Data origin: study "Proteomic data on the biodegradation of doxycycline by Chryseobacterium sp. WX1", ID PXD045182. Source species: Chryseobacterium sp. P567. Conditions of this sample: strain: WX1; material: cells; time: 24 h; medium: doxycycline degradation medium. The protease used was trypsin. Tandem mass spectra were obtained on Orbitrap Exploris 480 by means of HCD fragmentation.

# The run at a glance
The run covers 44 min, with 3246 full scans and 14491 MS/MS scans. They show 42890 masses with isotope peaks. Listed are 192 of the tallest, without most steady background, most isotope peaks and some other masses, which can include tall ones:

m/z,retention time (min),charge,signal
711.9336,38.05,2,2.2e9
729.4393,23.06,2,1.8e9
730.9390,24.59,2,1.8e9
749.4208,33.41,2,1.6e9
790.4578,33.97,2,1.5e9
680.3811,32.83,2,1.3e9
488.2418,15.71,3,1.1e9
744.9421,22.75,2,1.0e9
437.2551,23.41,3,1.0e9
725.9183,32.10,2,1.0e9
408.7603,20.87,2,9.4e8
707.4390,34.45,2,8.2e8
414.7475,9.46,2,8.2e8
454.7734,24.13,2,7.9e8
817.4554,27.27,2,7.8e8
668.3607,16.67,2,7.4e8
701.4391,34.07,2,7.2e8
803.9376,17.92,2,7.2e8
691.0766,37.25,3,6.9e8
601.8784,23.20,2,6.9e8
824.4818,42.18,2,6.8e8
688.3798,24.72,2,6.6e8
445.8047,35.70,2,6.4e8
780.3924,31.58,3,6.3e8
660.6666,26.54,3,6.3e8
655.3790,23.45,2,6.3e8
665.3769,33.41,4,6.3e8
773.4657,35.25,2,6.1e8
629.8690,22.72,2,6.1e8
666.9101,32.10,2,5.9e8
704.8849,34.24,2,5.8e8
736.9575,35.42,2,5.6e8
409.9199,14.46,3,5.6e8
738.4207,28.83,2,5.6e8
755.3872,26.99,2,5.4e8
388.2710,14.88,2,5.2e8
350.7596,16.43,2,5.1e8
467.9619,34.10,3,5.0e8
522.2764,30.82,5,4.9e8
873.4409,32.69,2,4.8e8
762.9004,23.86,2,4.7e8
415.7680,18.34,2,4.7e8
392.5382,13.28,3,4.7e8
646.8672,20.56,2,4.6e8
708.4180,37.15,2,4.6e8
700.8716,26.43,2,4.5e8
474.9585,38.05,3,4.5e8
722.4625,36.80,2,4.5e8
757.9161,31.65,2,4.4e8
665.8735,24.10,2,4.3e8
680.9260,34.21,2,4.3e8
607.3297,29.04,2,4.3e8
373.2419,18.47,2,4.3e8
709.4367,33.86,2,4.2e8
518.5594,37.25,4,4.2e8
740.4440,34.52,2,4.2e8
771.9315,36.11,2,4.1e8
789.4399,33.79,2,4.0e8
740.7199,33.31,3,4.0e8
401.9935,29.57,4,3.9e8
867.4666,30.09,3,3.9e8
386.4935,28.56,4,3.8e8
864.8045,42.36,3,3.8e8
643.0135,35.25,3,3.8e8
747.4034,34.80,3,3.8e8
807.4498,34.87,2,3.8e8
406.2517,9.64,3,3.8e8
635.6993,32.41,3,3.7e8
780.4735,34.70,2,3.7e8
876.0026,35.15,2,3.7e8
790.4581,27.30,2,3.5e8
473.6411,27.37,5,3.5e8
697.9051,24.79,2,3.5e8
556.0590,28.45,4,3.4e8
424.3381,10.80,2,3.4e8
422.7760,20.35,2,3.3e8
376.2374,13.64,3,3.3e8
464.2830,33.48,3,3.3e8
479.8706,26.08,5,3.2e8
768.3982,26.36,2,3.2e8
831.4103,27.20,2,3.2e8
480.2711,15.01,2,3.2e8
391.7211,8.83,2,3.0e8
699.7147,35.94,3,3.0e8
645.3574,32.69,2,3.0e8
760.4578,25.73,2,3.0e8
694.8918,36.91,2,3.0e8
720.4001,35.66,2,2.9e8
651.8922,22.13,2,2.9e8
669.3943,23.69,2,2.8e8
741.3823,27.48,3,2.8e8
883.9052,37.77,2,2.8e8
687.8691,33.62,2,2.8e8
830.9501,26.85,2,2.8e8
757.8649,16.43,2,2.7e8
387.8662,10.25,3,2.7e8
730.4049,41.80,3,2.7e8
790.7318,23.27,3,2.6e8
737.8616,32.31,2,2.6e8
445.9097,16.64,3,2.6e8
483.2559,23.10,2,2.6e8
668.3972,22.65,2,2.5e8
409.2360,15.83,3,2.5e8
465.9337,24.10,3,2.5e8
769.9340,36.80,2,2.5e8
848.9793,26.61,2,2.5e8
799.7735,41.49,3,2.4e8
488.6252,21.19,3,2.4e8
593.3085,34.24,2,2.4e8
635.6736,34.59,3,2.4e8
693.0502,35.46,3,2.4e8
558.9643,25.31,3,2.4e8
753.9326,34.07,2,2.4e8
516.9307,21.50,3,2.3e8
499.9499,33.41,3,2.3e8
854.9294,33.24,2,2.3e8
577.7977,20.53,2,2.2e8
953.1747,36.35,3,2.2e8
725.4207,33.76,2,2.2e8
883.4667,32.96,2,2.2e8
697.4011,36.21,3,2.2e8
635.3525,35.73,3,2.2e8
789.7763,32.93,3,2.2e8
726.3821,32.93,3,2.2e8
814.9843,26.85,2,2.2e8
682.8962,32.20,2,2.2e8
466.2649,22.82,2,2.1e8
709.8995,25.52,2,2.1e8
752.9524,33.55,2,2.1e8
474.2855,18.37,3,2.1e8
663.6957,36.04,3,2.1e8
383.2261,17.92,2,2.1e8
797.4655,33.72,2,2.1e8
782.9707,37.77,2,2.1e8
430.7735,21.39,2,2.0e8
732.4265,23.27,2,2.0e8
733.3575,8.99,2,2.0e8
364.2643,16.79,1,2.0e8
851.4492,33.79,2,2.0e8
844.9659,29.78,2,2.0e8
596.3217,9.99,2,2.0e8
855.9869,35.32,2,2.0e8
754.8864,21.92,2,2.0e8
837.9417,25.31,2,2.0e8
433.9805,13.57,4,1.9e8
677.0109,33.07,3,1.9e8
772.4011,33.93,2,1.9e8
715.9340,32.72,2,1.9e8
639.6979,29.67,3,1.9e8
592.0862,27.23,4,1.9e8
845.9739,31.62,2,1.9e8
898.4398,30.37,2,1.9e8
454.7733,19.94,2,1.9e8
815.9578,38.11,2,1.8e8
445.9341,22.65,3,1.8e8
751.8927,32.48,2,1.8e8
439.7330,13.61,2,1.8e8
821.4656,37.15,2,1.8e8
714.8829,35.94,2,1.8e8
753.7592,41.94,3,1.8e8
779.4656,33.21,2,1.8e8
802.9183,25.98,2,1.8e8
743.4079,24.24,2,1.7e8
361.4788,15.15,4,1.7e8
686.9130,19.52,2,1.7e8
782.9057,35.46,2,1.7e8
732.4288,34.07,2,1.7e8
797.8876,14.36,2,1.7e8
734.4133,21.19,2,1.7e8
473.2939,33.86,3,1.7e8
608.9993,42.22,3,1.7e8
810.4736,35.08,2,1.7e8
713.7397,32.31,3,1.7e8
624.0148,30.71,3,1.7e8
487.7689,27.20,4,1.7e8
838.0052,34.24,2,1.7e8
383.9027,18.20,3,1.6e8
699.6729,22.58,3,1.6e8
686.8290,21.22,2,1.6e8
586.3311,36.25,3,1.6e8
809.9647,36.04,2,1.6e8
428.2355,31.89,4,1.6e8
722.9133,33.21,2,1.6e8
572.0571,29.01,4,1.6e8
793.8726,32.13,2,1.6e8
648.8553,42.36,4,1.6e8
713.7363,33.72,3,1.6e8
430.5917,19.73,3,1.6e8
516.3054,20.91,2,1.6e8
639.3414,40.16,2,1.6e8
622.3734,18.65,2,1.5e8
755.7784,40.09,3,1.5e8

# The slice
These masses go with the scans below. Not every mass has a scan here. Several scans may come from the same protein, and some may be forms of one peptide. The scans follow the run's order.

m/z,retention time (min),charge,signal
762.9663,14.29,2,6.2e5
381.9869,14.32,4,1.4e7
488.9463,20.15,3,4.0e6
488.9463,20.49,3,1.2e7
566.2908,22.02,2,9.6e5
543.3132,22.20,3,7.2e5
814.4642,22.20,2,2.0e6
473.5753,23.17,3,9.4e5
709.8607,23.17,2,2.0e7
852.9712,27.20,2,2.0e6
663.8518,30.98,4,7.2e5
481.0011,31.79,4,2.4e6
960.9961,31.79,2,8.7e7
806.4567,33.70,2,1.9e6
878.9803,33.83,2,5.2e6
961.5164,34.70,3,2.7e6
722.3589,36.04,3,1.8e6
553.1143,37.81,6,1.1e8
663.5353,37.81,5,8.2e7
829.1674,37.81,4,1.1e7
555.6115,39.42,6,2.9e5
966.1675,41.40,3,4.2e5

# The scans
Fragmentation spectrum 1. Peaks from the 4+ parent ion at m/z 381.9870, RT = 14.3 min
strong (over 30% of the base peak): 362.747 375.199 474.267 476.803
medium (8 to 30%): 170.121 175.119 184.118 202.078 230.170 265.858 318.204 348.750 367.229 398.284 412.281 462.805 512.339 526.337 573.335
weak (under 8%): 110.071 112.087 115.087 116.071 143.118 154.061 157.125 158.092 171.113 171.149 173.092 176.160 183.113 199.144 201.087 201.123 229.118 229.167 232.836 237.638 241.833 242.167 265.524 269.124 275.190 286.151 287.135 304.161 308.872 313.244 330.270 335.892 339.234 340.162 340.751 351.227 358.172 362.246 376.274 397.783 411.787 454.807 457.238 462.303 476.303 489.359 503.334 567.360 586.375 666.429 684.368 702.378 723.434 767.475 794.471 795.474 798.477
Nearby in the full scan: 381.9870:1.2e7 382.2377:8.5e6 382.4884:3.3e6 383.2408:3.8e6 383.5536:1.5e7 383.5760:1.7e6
Fragment assignments: y1+ (175.119), y2+ (304.161), y3+ (375.199), y4+ (474.267), y4++ (237.638), y5+ (573.335), y6+ (702.378), b1+ (367.229), b1++ (184.118), b2++ (362.747), b2+++ (242.167), b3++ (412.281), b3+++ (275.190), b4++ (476.803), b4+++ (318.204), b5++ (526.337), b5+++ (351.227), y1-NH3+ (158.092), y2-H2O+ (286.151), y2-NH3+ (287.135), y3-NH3+ (358.172), y4-NH3+ (457.238), y6-H2O+ (684.368), b6-NH3++ (567.360), a1+ (339.234), int VA-CO (143.118), int VA (171.113), int VV-CO (171.149), int AE-CO (173.092), int VV (199.144), int AE (201.087), int VE-CO (201.123), int VE (229.118), int K(+229.16)VE (586.375), Imm-H (110.071), Imm-R-NH3 (112.087), tag ion (230.170)
Top candidate: (+229.16)-HK(+229.16)VEVVAER (prob. 99%)

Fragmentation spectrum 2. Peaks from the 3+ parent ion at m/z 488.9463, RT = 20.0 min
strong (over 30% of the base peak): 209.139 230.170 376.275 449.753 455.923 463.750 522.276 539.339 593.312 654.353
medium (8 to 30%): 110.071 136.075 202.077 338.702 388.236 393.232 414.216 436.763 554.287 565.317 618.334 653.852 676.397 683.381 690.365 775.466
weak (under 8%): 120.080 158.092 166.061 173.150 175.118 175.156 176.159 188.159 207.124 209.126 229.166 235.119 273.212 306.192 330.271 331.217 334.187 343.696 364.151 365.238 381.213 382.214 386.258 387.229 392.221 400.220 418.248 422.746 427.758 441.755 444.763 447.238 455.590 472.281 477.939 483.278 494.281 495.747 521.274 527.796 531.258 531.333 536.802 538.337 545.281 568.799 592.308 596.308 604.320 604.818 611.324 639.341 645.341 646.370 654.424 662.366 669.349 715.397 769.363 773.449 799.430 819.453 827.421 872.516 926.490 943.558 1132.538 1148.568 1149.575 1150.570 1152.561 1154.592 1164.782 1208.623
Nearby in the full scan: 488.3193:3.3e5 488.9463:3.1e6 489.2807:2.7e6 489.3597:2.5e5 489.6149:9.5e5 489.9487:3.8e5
Fragment assignments: y4+ (775.466), y4++ (388.236), y5+ (872.516), y5++ (436.763), y6+ (943.558), y6++ (472.281), y7++ (536.802), b1+ (393.232), b2+ (522.276), b3+ (593.312), b4+ (690.365), b5+ (827.421), b5++ (414.216), b6++ (495.747), y7-H2O++ (527.796), a1+ (365.238), a2+ (494.281), a3+ (565.317), a4+ (662.366), a5+ (799.430), Imm-H (110.071), Imm-Y (136.075), tag ion (230.170)
Top candidate: (+229.16)-YEAPHYK(+229.16)V (prob. 99%)

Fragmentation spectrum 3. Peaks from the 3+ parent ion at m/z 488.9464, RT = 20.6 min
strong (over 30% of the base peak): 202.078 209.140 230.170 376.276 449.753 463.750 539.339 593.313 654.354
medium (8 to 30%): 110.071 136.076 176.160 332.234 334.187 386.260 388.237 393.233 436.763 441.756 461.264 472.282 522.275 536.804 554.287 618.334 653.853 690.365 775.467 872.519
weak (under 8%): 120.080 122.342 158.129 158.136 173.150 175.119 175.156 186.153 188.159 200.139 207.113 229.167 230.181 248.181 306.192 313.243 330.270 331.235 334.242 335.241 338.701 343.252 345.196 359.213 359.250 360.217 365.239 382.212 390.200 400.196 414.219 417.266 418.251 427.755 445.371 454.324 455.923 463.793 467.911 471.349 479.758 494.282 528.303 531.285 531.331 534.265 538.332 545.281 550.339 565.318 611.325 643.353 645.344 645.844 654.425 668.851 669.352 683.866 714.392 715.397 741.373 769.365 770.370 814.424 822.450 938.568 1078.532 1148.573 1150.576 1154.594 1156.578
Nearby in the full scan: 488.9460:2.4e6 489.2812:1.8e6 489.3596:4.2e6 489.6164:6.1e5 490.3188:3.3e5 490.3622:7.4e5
Same precursor as scan 2. Recurring here: that scan's b4+, b5++, y4+, y4++, y5+, y5++, y6++ and y7++.
Fragment assignments: y4+ (775.467), y4++ (388.237), y5+ (872.519), y5++ (436.763), y6++ (472.282), y7++ (536.804), b1+ (393.233), b2+ (522.275), b3+ (593.313), b4+ (690.365), b5++ (414.219), a1+ (365.239), a2+ (494.282), a3+ (565.318), Imm-H (110.071), Imm-Y (136.076), tag ion (230.170)
Top candidate: (+229.16)-YEAPHYK(+229.16)V (prob. 95%)

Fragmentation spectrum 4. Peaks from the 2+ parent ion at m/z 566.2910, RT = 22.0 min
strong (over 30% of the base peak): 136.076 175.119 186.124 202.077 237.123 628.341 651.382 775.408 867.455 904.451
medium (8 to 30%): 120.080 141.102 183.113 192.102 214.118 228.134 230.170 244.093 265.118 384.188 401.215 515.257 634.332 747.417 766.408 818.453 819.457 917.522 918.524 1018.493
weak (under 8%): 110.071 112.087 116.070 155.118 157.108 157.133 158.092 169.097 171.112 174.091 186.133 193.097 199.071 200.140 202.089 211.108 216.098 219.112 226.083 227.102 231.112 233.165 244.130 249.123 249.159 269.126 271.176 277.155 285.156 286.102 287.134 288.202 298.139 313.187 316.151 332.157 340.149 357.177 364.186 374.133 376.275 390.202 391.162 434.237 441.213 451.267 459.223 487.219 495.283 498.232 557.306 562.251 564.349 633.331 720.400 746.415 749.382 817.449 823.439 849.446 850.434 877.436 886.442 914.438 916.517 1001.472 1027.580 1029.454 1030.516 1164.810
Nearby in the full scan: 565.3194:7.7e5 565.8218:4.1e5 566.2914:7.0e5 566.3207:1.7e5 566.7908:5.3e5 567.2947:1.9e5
Fragment assignments: y1+ (175.119), y3+ (401.215), y4+ (515.257), y5+ (628.341), y6+ (775.408), y7+ (904.451), y8+ (1018.493), b2+ (228.134), b3+ (357.177), y1-H2O+ (157.108), y1-NH3+ (158.092), y2-NH3+ (287.134), y3-NH3+ (384.188), y4-NH3+ (498.232), y7-H2O+ (886.442), y8-NH3+ (1001.472), b2-NH3+ (211.108), b3-NH3+ (340.149), b4-NH3+ (487.219), a2+ (200.140), int EFL (390.202), int NEF (391.162), Imm-R-NH3 (112.087), Imm-F (120.080)
Top candidate: INEFLNPER (prob. 99%)

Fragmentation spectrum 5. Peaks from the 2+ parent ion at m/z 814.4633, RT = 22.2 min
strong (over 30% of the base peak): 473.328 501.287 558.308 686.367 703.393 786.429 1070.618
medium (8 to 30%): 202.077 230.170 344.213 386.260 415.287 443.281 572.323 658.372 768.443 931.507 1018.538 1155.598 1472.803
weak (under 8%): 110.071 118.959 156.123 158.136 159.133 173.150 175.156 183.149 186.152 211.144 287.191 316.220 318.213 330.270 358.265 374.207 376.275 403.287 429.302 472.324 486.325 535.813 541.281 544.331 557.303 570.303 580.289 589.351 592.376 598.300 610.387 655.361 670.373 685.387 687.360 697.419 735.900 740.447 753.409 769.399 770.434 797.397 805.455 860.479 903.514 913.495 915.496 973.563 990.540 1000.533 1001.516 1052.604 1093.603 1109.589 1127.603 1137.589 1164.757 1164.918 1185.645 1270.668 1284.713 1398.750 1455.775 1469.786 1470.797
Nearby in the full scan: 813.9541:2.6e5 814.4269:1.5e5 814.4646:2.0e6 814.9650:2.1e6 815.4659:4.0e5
Fragment assignments: y1+ (376.275), y2+ (473.328), y3+ (610.387), y4+ (697.419), y5+ (860.479), y6+ (973.563), y7+ (1070.618), y7++ (535.813), y8+ (1185.645), y9+ (1284.713), b1+ (344.213), b2+ (443.281), b3+ (558.308), b4+ (655.361), b5+ (768.443), b6+ (931.507), b7+ (1018.538), b8+ (1155.598), y1-H2O+ (358.265), y3-H2O+ (592.376), y7-H2O+ (1052.604), b3-NH3+ (541.281), b6-H2O+ (913.495), b7-H2O+ (1000.533), b7-NH3+ (1001.516), b8-H2O+ (1137.589), a1+ (316.220), a2+ (415.287), a5+ (740.447), a6+ (903.514), a7+ (990.540), a8+ (1127.603), precursor-H2O++ (805.455), int PI-CO (183.149), int PI (211.144), int PIY (374.207), int PIYSH (598.300), Imm-H (110.071), tag ion (230.170)
Top candidate: (+229.16)-NVDPIYSHPK(+229.16) (prob. 99%)

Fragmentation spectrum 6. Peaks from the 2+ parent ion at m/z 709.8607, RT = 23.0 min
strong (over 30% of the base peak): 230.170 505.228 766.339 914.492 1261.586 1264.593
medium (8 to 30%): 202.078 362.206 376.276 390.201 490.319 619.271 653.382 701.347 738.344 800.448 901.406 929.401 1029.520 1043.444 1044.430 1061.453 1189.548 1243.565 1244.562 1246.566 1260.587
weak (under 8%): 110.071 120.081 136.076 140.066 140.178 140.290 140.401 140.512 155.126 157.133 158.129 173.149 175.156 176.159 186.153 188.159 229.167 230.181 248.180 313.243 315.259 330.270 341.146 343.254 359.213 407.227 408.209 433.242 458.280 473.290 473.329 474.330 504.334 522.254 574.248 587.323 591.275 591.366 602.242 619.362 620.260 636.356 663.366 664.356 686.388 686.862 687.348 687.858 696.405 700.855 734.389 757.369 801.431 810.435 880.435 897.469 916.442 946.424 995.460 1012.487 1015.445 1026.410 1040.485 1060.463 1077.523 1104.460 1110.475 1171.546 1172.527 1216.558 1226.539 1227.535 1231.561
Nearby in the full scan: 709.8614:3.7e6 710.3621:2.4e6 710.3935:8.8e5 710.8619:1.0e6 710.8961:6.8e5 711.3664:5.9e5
Fragment assignments: y1+ (376.276), y2+ (490.319), y3+ (653.382), y4+ (800.448), y5+ (914.492), y6+ (1029.520), b1+ (390.201), b2+ (505.228), b3+ (619.271), b4+ (766.339), b5+ (929.401), b6+ (1043.444), y2-NH3+ (473.290), y3-NH3+ (636.356), y5-NH3+ (897.469), y6-NH3+ (1012.487), b3-NH3+ (602.242), b6-NH3+ (1026.410), a1+ (362.206), a3+ (591.275), a4+ (738.344), a5+ (901.406), a6+ (1015.445), precursor-H2O++ (700.855), precursor-NH3++ (701.347), Imm-F (120.081), Imm-Y (136.076), tag ion (230.170)
Top candidate: (+229.16)-C(+57.02)DNFYNK(+229.16) (prob. 99%)
Probably mixed in: (+229.16)-IDEVDDQK(+229.16) [z=2] - b2+ (458.280), y2+ (504.334), b3+ (587.323), y3+ (619.362), b4+ (686.388), y4+ (734.389), b6+ (916.442), y7+ (1077.523)

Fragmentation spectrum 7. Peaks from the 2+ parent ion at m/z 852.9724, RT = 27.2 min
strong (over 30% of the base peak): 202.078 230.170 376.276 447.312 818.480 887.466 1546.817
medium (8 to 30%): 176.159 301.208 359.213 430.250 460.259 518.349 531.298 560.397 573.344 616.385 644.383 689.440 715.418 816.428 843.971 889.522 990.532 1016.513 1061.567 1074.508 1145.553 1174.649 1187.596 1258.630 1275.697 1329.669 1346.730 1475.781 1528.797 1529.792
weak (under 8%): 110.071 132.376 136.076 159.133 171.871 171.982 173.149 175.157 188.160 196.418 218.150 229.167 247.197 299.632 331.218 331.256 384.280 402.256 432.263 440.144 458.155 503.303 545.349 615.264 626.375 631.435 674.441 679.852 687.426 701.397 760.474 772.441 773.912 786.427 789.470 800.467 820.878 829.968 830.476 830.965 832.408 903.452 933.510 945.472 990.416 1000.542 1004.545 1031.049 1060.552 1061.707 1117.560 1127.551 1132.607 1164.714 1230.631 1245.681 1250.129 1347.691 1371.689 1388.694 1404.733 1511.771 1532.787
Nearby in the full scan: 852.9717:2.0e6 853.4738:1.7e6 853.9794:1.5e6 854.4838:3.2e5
Fragment assignments: y1+ (376.276), y2+ (447.312), y3+ (560.397), y4+ (689.440), y5+ (818.480), y7+ (1061.567), y8+ (1132.607), y9+ (1245.681), y10+ (1346.730), b1+ (359.213), b2+ (460.259), b3+ (573.344), b4+ (644.383), b6+ (887.466), b7+ (1016.513), b8+ (1145.553), b9+ (1258.630), b10+ (1329.669), y5-H2O+ (800.467), b4-H2O+ (626.375), b8-H2O+ (1127.551), a1+ (331.218), a2+ (432.263), a3+ (545.349), a4+ (616.385), a8+ (1117.560), precursor-H2O++ (843.971), tag ion (230.170)
Top candidate: (+229.16)-ETLAENEELAK(+229.16) (prob. 99%)

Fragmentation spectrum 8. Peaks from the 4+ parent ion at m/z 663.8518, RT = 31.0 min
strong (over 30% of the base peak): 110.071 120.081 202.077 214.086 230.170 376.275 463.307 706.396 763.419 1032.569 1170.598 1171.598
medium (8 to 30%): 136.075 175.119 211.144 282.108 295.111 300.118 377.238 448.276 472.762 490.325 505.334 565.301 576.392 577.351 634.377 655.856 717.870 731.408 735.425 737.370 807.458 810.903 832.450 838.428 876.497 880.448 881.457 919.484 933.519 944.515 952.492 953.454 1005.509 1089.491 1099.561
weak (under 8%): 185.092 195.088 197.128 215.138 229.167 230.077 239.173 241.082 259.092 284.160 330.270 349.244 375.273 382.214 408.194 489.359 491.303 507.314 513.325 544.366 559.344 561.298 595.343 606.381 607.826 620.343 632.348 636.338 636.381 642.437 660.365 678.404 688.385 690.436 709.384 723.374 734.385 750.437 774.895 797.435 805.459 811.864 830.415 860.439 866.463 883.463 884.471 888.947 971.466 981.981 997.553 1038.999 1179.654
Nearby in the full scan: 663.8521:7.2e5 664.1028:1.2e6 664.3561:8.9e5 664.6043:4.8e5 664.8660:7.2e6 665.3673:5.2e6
Fragment assignments: y1+ (376.275), y2+ (463.307), y3+ (576.392), y4+ (690.436), y5+ (805.459), y6+ (933.519), y8+ (1179.654), y13++ (838.428), y14++ (888.947), b2+ (505.334), b3+ (634.377), b4+ (763.419), b4++ (382.214), b5+ (876.497), b11++ (737.370), b12++ (810.903), b13++ (860.439), b15++ (981.981), b16++ (1038.999), a1+ (330.270), a3+ (606.381), a4+ (735.425), Imm-H (110.071), Imm-F (120.081), tag ion (230.170)
Top candidate: K(+229.16)FEELTGMNGHFVQDNISK(+229.16) (prob. 98%)

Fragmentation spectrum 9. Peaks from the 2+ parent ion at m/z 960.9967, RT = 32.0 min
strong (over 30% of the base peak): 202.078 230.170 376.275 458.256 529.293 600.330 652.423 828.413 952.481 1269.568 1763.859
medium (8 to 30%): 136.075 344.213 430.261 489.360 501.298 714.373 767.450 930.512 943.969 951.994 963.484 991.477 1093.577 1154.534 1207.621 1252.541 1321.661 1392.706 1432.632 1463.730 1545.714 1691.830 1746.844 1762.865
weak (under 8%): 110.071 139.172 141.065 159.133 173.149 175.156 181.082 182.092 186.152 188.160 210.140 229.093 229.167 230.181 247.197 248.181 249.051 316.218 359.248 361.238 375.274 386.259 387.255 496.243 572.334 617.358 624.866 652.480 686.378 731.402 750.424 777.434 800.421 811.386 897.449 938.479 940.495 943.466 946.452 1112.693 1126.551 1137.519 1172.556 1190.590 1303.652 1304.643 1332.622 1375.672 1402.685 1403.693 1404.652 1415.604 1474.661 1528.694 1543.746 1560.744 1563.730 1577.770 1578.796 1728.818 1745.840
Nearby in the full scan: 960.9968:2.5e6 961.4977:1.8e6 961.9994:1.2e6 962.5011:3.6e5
Fragment assignments: y1+ (376.275), y2+ (489.360), y3+ (652.423), y4+ (767.450), y5+ (930.512), y6+ (1093.577), y7+ (1207.621), y8+ (1321.661), y9+ (1392.706), y10+ (1463.730), y11+ (1577.770), b1+ (344.213), b2+ (458.256), b3+ (529.293), b4+ (600.330), b5+ (714.373), b6+ (828.413), b7+ (991.477), b8+ (1154.534), b9+ (1269.568), b10+ (1432.632), b11+ (1545.714), y1-NH3+ (359.248), y4-NH3+ (750.424), y7-NH3+ (1190.590), y8-H2O+ (1303.652), y8-NH3+ (1304.643), y9-NH3+ (1375.672), y11-NH3+ (1560.744), b6-NH3+ (811.386), b8-NH3+ (1137.519), b9-NH3+ (1252.541), b10-NH3+ (1415.604), b11-NH3+ (1528.694), a1+ (316.218), a2+ (430.261), a3+ (501.298), a4+ (572.334), a5+ (686.378), a6+ (800.421), a7+ (963.484), a8+ (1126.551), precursor-H2O++ (951.994), precursor-NH3++ (952.481), int NN (229.093), Imm-Y (136.075), tag ion (230.170)
Top candidate: (+229.16)-NNAANNYYDYLK(+229.16) (prob. 99%)

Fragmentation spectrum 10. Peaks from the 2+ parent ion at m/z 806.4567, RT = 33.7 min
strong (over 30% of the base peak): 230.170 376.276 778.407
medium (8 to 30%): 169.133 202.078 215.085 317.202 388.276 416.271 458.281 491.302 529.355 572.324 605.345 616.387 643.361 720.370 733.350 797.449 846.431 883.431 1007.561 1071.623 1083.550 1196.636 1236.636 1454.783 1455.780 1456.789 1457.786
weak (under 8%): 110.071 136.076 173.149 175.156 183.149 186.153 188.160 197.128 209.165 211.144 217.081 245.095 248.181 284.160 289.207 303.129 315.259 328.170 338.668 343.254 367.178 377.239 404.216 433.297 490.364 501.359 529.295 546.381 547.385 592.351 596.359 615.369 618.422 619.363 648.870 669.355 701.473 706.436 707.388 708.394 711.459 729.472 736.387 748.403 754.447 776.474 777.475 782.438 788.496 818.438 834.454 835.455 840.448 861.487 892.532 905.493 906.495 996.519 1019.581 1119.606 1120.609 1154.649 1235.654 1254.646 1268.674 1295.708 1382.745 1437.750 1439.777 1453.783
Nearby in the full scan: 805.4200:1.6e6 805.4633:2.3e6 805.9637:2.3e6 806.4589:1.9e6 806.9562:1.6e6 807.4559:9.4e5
Fragment assignments: y1+ (376.276), y2+ (491.302), y3+ (605.345), y4+ (720.370), y5+ (883.431), y6+ (996.519), y7+ (1083.550), y8+ (1196.636), y9+ (1295.708), b1+ (317.202), b2+ (416.271), b3+ (529.355), b4+ (616.387), b5+ (729.472), b6+ (892.532), b7+ (1007.561), b9+ (1236.636), b5-H2O+ (711.459), a1+ (289.207), a2+ (388.276), a3+ (501.359), a5+ (701.473), precursor-H2O++ (797.449), Imm-Y (136.076), tag ion (230.170)
Top candidate: (+229.16)-SVLSLYDNDK(+229.16) (prob. 99%)

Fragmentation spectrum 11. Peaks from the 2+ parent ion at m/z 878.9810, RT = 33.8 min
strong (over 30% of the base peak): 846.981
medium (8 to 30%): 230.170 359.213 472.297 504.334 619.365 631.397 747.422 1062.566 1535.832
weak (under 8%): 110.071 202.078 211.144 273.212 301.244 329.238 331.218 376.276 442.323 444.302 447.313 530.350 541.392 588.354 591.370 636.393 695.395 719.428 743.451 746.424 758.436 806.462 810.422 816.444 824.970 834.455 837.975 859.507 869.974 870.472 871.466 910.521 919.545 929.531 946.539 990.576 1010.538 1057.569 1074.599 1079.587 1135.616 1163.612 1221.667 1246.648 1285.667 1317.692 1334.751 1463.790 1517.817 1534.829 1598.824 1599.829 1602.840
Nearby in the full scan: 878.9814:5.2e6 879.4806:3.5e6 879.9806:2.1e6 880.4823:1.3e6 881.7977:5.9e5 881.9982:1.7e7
Fragment assignments: y1+ (376.276), y2+ (447.313), y4+ (695.395), y5+ (810.422), y7+ (1010.538), y9+ (1285.667), b1+ (359.213), b2+ (472.297), b3+ (619.365), b4+ (747.422), b5+ (834.455), b7+ (1062.566), b8+ (1163.612), y3-CH4SO+ (530.350), y4-CH4SO+ (631.397), y5-CH4SO+ (746.424), y6-CH4SO+ (859.507), y7-CH4SO+ (946.539), y8-CH4SO+ (1074.599), y9-CH4SO+ (1221.667), y10-CH4SO+ (1334.751), b5-H2O+ (816.444), b6-H2O+ (929.531), b9-CH4SO+ (1246.648), b10-CH4SO+ (1317.692), a1+ (331.218), a2+ (444.302), a3+ (591.370), a4+ (719.428), a5+ (806.462), a8+ (1135.616), precursor-CH4SO++ (846.981), precursor-H2O++ (869.974), precursor-NH3++ (870.472), tag ion (230.170)
Top candidate: (+229.16)-EIFQSIDTM(+15.99)AK(+229.16) (prob. 99%)

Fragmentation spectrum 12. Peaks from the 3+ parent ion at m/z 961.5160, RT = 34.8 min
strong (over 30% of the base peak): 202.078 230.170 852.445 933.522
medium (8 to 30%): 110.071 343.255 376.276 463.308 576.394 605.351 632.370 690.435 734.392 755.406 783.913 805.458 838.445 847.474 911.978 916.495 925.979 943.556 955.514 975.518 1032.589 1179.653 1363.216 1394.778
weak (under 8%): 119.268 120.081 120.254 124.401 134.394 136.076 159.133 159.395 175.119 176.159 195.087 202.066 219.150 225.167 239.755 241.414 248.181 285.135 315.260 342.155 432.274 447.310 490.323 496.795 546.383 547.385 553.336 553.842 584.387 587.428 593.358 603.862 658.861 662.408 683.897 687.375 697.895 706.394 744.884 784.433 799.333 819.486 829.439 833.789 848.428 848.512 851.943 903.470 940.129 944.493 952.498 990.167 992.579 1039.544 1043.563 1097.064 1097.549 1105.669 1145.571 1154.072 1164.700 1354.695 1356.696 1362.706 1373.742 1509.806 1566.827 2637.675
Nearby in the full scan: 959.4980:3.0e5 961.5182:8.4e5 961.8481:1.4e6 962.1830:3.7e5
Against scan 8, this peptide measures about 230.15 Da heavier. The peaks in common include that scan's y1+, y2+, y3+, y4+, y5+, y6+ and y8+. Moved by the same mass, divided by the ion's charge: that scan's b11++ to 852.445, b12++ to 925.979, b13++ to 975.518, b15++ to 1097.064, b16++ to 1154.072.
Fragment assignments: y1+ (376.276), y2+ (463.308), y3+ (576.394), y4+ (690.435), y5+ (805.458), y6+ (933.522), y7+ (1032.589), y8+ (1179.653), y9++ (658.861), y10+ (1373.742), y10++ (687.375), y11++ (744.884), b1+ (587.428), b3++ (432.274), b4+ (992.579), b4++ (496.795), b5+ (1105.669), b5++ (553.336), b6++ (603.862), b7++ (632.370), b8+ (1394.778), b8++ (697.895), b9+ (1509.806), b9++ (755.406), b10+ (1566.827), b10++ (783.913), b11++ (852.445), b12++ (925.979), b13++ (975.518), b14++ (1039.544), b15++ (1097.064), b16++ (1154.072), y6-NH3+ (916.495), b16-NH3++ (1145.571), precursor-H2O+++ (955.514), int GH (195.087), int HF (285.135), int GHF (342.155), Imm-H (110.071), Imm-F (120.081), tag ion (230.170), b5++ isotope (553.842)
Top candidate: (+229.16)-K(+229.16)FEELTGMN(+0.98)GHFVQDNISK(+229.16) (prob. 99%)

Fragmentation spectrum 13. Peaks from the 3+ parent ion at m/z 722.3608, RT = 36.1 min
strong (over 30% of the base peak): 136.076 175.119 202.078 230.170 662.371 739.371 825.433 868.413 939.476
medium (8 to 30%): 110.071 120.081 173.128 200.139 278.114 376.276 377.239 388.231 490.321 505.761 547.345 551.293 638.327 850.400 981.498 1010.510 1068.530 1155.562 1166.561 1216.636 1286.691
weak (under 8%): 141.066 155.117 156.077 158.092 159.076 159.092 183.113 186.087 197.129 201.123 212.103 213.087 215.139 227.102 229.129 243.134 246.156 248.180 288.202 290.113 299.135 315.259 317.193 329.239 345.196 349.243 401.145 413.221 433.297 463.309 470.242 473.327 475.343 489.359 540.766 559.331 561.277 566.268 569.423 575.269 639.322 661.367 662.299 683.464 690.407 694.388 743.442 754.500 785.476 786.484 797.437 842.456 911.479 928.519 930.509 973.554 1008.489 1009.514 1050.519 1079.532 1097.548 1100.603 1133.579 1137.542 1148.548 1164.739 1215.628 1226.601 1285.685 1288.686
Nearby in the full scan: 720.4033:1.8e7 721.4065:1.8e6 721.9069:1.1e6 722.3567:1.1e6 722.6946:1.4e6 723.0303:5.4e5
Fragment assignments: y1+ (175.119), y2+ (246.156), y3+ (317.193), y4+ (388.231), y5+ (551.293), y6+ (638.327), y7+ (739.371), y8+ (868.413), y9+ (981.498), y10+ (1068.530), y11+ (1155.562), y12+ (1226.601), b1+ (377.239), b2+ (490.321), b3+ (547.345), b4+ (662.371), b5+ (825.433), b6+ (939.476), b7+ (1010.510), b8+ (1097.548), y1-NH3+ (158.092), y2-NH3+ (229.129), y8-H2O+ (850.400), y10-H2O+ (1050.519), y11-H2O+ (1137.542), b8-H2O+ (1079.532), b9-H2O+ (1166.561), a1+ (349.243), a5+ (797.437), a6+ (911.479), int AS-H2O (141.066), int AS (159.076), int SL-CO (173.128), int SL-H2O (183.113), int NA (186.087), int SL (201.123), int LE-CO (215.139), int LE (243.134), int YN (278.114), Imm-F (120.081), Imm-Y (136.076), tag ion (230.170)
Top candidate: (+229.16)-FLGDYNASSLETSYAAAR (prob. 99%)

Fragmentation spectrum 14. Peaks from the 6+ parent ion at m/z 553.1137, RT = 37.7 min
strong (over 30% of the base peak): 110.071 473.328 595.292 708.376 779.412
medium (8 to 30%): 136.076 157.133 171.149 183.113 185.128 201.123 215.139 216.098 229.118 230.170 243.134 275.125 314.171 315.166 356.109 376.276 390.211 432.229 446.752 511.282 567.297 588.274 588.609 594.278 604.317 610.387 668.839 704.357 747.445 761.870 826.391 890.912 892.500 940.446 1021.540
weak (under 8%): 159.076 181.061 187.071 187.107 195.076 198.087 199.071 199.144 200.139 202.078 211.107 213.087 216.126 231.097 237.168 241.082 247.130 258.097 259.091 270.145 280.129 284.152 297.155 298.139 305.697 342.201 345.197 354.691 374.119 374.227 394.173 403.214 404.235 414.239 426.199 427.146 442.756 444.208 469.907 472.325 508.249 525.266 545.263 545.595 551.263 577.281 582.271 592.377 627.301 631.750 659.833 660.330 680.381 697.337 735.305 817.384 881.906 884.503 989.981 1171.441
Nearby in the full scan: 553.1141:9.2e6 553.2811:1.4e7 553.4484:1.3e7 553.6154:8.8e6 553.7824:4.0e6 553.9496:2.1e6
Fragment assignments: y1+ (376.276), y2+ (473.328), y2++ (237.168), y3+ (610.387), y3++ (305.697), y4+ (747.445), y4++ (374.227), y5+ (884.503), y5++ (442.756), y6++ (511.282), y8++ (604.317), y8+++ (403.214), y9++ (668.839), y10++ (704.357), y10+++ (469.907), y11++ (761.870), y11+++ (508.249), y12++ (826.391), y12+++ (551.263), y13++ (890.912), y13+++ (594.278), y14++ (940.446), y14+++ (627.301), y15++ (989.981), y15+++ (660.330), b1+ (345.197), b2+ (432.229), b3+ (595.292), b4+ (708.376), b5+ (779.412), b6+ (892.500), b7+ (1021.540), y3-H2O+ (592.377), y9-H2O++ (659.833), y12-H2O++ (817.384), y13-H2O++ (881.906), b3-H2O+ (577.281), a2+ (404.235), a3+ (567.297), a4+ (680.381), int IA-CO (157.133), int DA-CO (159.076), int VV-CO (171.149), int IA (185.128), int DA (187.071), int VS (187.107), int SQ-H2O (198.087), int VV (199.144), int EV-CO (201.123), int EV-H2O (211.107), int LE-CO (215.139), int SQ (216.098), int EV (229.118), int EE-CO (231.097), int EE-H2O (241.082), int LE (243.134), int HH-CO (247.130), int EE (259.091), int HH (275.125), int VSQ-H2O (297.155), int ALE (314.171), int VSQ (315.166), int LEV (342.201), int EED-H2O (356.109), int EED (374.119), int EVSQ (444.208), Imm-H (110.071), Imm-Y (136.076), tag ion (230.170)
Top candidate: (+229.16)-DSYIALEVSQVVEEDAEGEHHHHPK(+229.16) (prob. 99%)

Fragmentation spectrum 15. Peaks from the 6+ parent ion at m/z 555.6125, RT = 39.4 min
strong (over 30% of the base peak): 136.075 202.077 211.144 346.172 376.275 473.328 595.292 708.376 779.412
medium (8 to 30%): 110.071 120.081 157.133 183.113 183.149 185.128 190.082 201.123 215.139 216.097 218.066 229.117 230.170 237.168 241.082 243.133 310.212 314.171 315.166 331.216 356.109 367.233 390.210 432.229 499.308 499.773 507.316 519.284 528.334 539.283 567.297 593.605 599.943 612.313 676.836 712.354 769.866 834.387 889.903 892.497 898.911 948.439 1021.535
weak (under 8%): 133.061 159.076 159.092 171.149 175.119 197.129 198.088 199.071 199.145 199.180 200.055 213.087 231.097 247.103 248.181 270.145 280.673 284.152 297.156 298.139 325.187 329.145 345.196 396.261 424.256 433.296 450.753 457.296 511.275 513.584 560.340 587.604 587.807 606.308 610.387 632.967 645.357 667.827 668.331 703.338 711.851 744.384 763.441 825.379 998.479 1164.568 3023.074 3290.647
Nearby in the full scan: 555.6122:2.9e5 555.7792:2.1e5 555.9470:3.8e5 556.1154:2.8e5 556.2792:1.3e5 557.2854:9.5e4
Fragment assignments: y1+ (376.275), y2+ (473.328), y2++ (237.168), y3+ (610.387), y16+++ (703.338), b1+ (345.196), b2+ (432.229), b3+ (595.292), b4+ (708.376), b5+ (779.412), b6+ (892.497), b7+ (1021.535), a3+ (567.297), int ALE (314.171), Imm-H (110.071), Imm-Y (136.075), tag ion (230.170)
Top candidate: (+229.16)-DSYIALEISQ(+0.98)VVEEDAEGEHHHHPK(+229.16) (prob. 75%); alternatively (+229.16)-DSYIALEISQVVEEDAEGEHHHHPK(+229.16) selected as M+1 (prob. 15%)

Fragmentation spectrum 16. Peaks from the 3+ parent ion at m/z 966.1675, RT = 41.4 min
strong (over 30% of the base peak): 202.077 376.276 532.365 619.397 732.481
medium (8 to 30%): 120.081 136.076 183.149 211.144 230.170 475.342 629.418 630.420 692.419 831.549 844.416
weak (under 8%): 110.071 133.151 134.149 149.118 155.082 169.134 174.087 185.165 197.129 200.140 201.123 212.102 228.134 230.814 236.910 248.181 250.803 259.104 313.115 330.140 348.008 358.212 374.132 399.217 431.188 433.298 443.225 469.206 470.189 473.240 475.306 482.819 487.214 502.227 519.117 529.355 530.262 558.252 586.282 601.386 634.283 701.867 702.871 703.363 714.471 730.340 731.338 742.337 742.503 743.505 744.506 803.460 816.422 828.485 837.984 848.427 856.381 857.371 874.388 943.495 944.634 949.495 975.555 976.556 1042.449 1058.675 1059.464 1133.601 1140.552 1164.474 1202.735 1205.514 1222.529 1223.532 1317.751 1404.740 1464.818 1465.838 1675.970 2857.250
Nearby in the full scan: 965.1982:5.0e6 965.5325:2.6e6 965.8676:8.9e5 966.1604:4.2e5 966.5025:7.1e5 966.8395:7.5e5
Fragment assignments: y1+ (376.276), y2+ (475.342), y3+ (532.365), y4+ (619.397), y5+ (732.481), y6+ (831.549), y7+ (944.634), y8+ (1058.675), y10+ (1202.735), y11+ (1317.751), y12+ (1464.818), y14++ (837.984), b3+ (259.104), b4+ (330.140), b5+ (431.188), b6+ (502.227), b10+ (874.388), b12+ (1059.464), b13+ (1222.529), y4-H2O+ (601.386), y5-H2O+ (714.471), b4-NH3+ (313.115), b10-H2O+ (856.381), b10-NH3+ (857.371), b12-NH3+ (1042.449), b13-NH3+ (1205.514), a2+ (174.087), int PL-CO (183.149), int NL-CO (200.140), int LS (201.123), int PL (211.144), int NL (228.134), int PLF (358.212), int DGSN (374.132), int PLFD (473.240), int PLFDG (530.262), Imm-F (120.081), Imm-Y (136.076), tag ion (230.170)
Top candidate: NSGATADTGVNAYPLFDGSNLVLSGVK(+229.16) (prob. 99%)

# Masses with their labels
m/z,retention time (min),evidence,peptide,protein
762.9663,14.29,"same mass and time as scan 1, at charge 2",(+229.16)-HK(+229.16)VEVVAER,tRNA threonylcarbamoyladenosine dehydratase (A0A5R9PSU5)
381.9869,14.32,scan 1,(+229.16)-HK(+229.16)VEVVAER,tRNA threonylcarbamoyladenosine dehydratase (A0A5R9PSU5)
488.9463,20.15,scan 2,(+229.16)-YEAPHYK(+229.16)V,Trigger factor (A0A411DK03)
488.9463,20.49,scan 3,(+229.16)-YEAPHYK(+229.16)V,Trigger factor (A0A411DK03)
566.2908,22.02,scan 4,INEFLNPER,tRNA threonylcarbamoyladenosine dehydratase (A0A5R9PSU5)
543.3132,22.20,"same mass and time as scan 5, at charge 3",(+229.16)-NVDPIYSHPK(+229.16),4Fe-4S dicluster domain-containing protein (A0A411DRM4)
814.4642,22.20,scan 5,(+229.16)-NVDPIYSHPK(+229.16),4Fe-4S dicluster domain-containing protein (A0A411DRM4)
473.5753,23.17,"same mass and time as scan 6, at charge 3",(+229.16)-C(+57.02)DNFYNK(+229.16),rfbC
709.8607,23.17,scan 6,(+229.16)-C(+57.02)DNFYNK(+229.16),rfbC
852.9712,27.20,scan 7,(+229.16)-ETLAENEELAK(+229.16),a variant or close relative of Trigger factor (A0A411DK03)
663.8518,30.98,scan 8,K(+229.16)FEELTGMNGHFVQDNISK(+229.16),rfbC
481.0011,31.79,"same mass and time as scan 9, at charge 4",(+229.16)-NNAANNYYDYLK(+229.16),4Fe-4S dicluster domain-containing protein (A0A411DRM4)
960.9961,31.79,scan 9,(+229.16)-NNAANNYYDYLK(+229.16),4Fe-4S dicluster domain-containing protein (A0A411DRM4)
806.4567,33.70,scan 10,(+229.16)-SVLSLYDNDK(+229.16),4Fe-4S dicluster domain-containing protein (A0A411DRM4)
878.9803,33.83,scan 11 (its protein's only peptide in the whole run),(+229.16)-EIFQSIDTM(+15.99)AK(+229.16),Acyl carrier protein (A0A411DNS3) (rests on one peptide)
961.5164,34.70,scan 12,(+229.16)-K(+229.16)FEELTGMN(+0.98)GHFVQDNISK(+229.16),rfbC
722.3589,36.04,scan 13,(+229.16)-FLGDYNASSLETSYAAAR,4Fe-4S dicluster domain-containing protein (A0A411DRM4)
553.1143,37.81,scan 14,(+229.16)-DSYIALEVSQVVEEDAEGEHHHHPK(+229.16),Trigger factor (A0A411DK03)
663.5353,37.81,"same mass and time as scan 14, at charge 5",(+229.16)-DSYIALEVSQVVEEDAEGEHHHHPK(+229.16),Trigger factor (A0A411DK03)
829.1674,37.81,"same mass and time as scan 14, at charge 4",(+229.16)-DSYIALEVSQVVEEDAEGEHHHHPK(+229.16),Trigger factor (A0A411DK03)
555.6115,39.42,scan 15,(+229.16)-DSYIALEISQ(+0.98)VVEEDAEGEHHHHPK(+229.16) (uncertain),a variant or close relative of Trigger factor (A0A411DK03)
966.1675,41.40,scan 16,NSGATADTGVNAYPLFDGSNLVLSGVK(+229.16),4Fe-4S dicluster domain-containing protein (A0A411DRM4)

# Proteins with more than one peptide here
- Scans 1 and 4: 2 peptides of tRNA threonylcarbamoyladenosine dehydratase (EG352_14070, A0A5R9PSU5, Chryseobacterium indologenes). These scans cover residues 77-85 and 98-106 of its 241 residues.
- Scans 2, 3, 7, 14 and 15: 4 peptides of Trigger factor (EU348_05580, A0A411DK03, Chryseobacterium indologenes) or of its close relatives.
- Scans 5, 9, 10, 13 and 16: 5 peptides of 4Fe-4S dicluster domain-containing protein (EU348_18225, A0A411DRM4, Chryseobacterium indologenes). These scans cover residues 138-147, 251-268, 397-406, 485-496 and 646-672 of its 1020 residues.
- Scans 6, 8 and 12: 2 peptides of dTDP-4-dehydrorhamnose 3,5-epimerase (rfbC, A0AAD0YSL5, Chryseobacterium indologenes). These scans cover residues 34-52 and 134-140 of its 181 residues.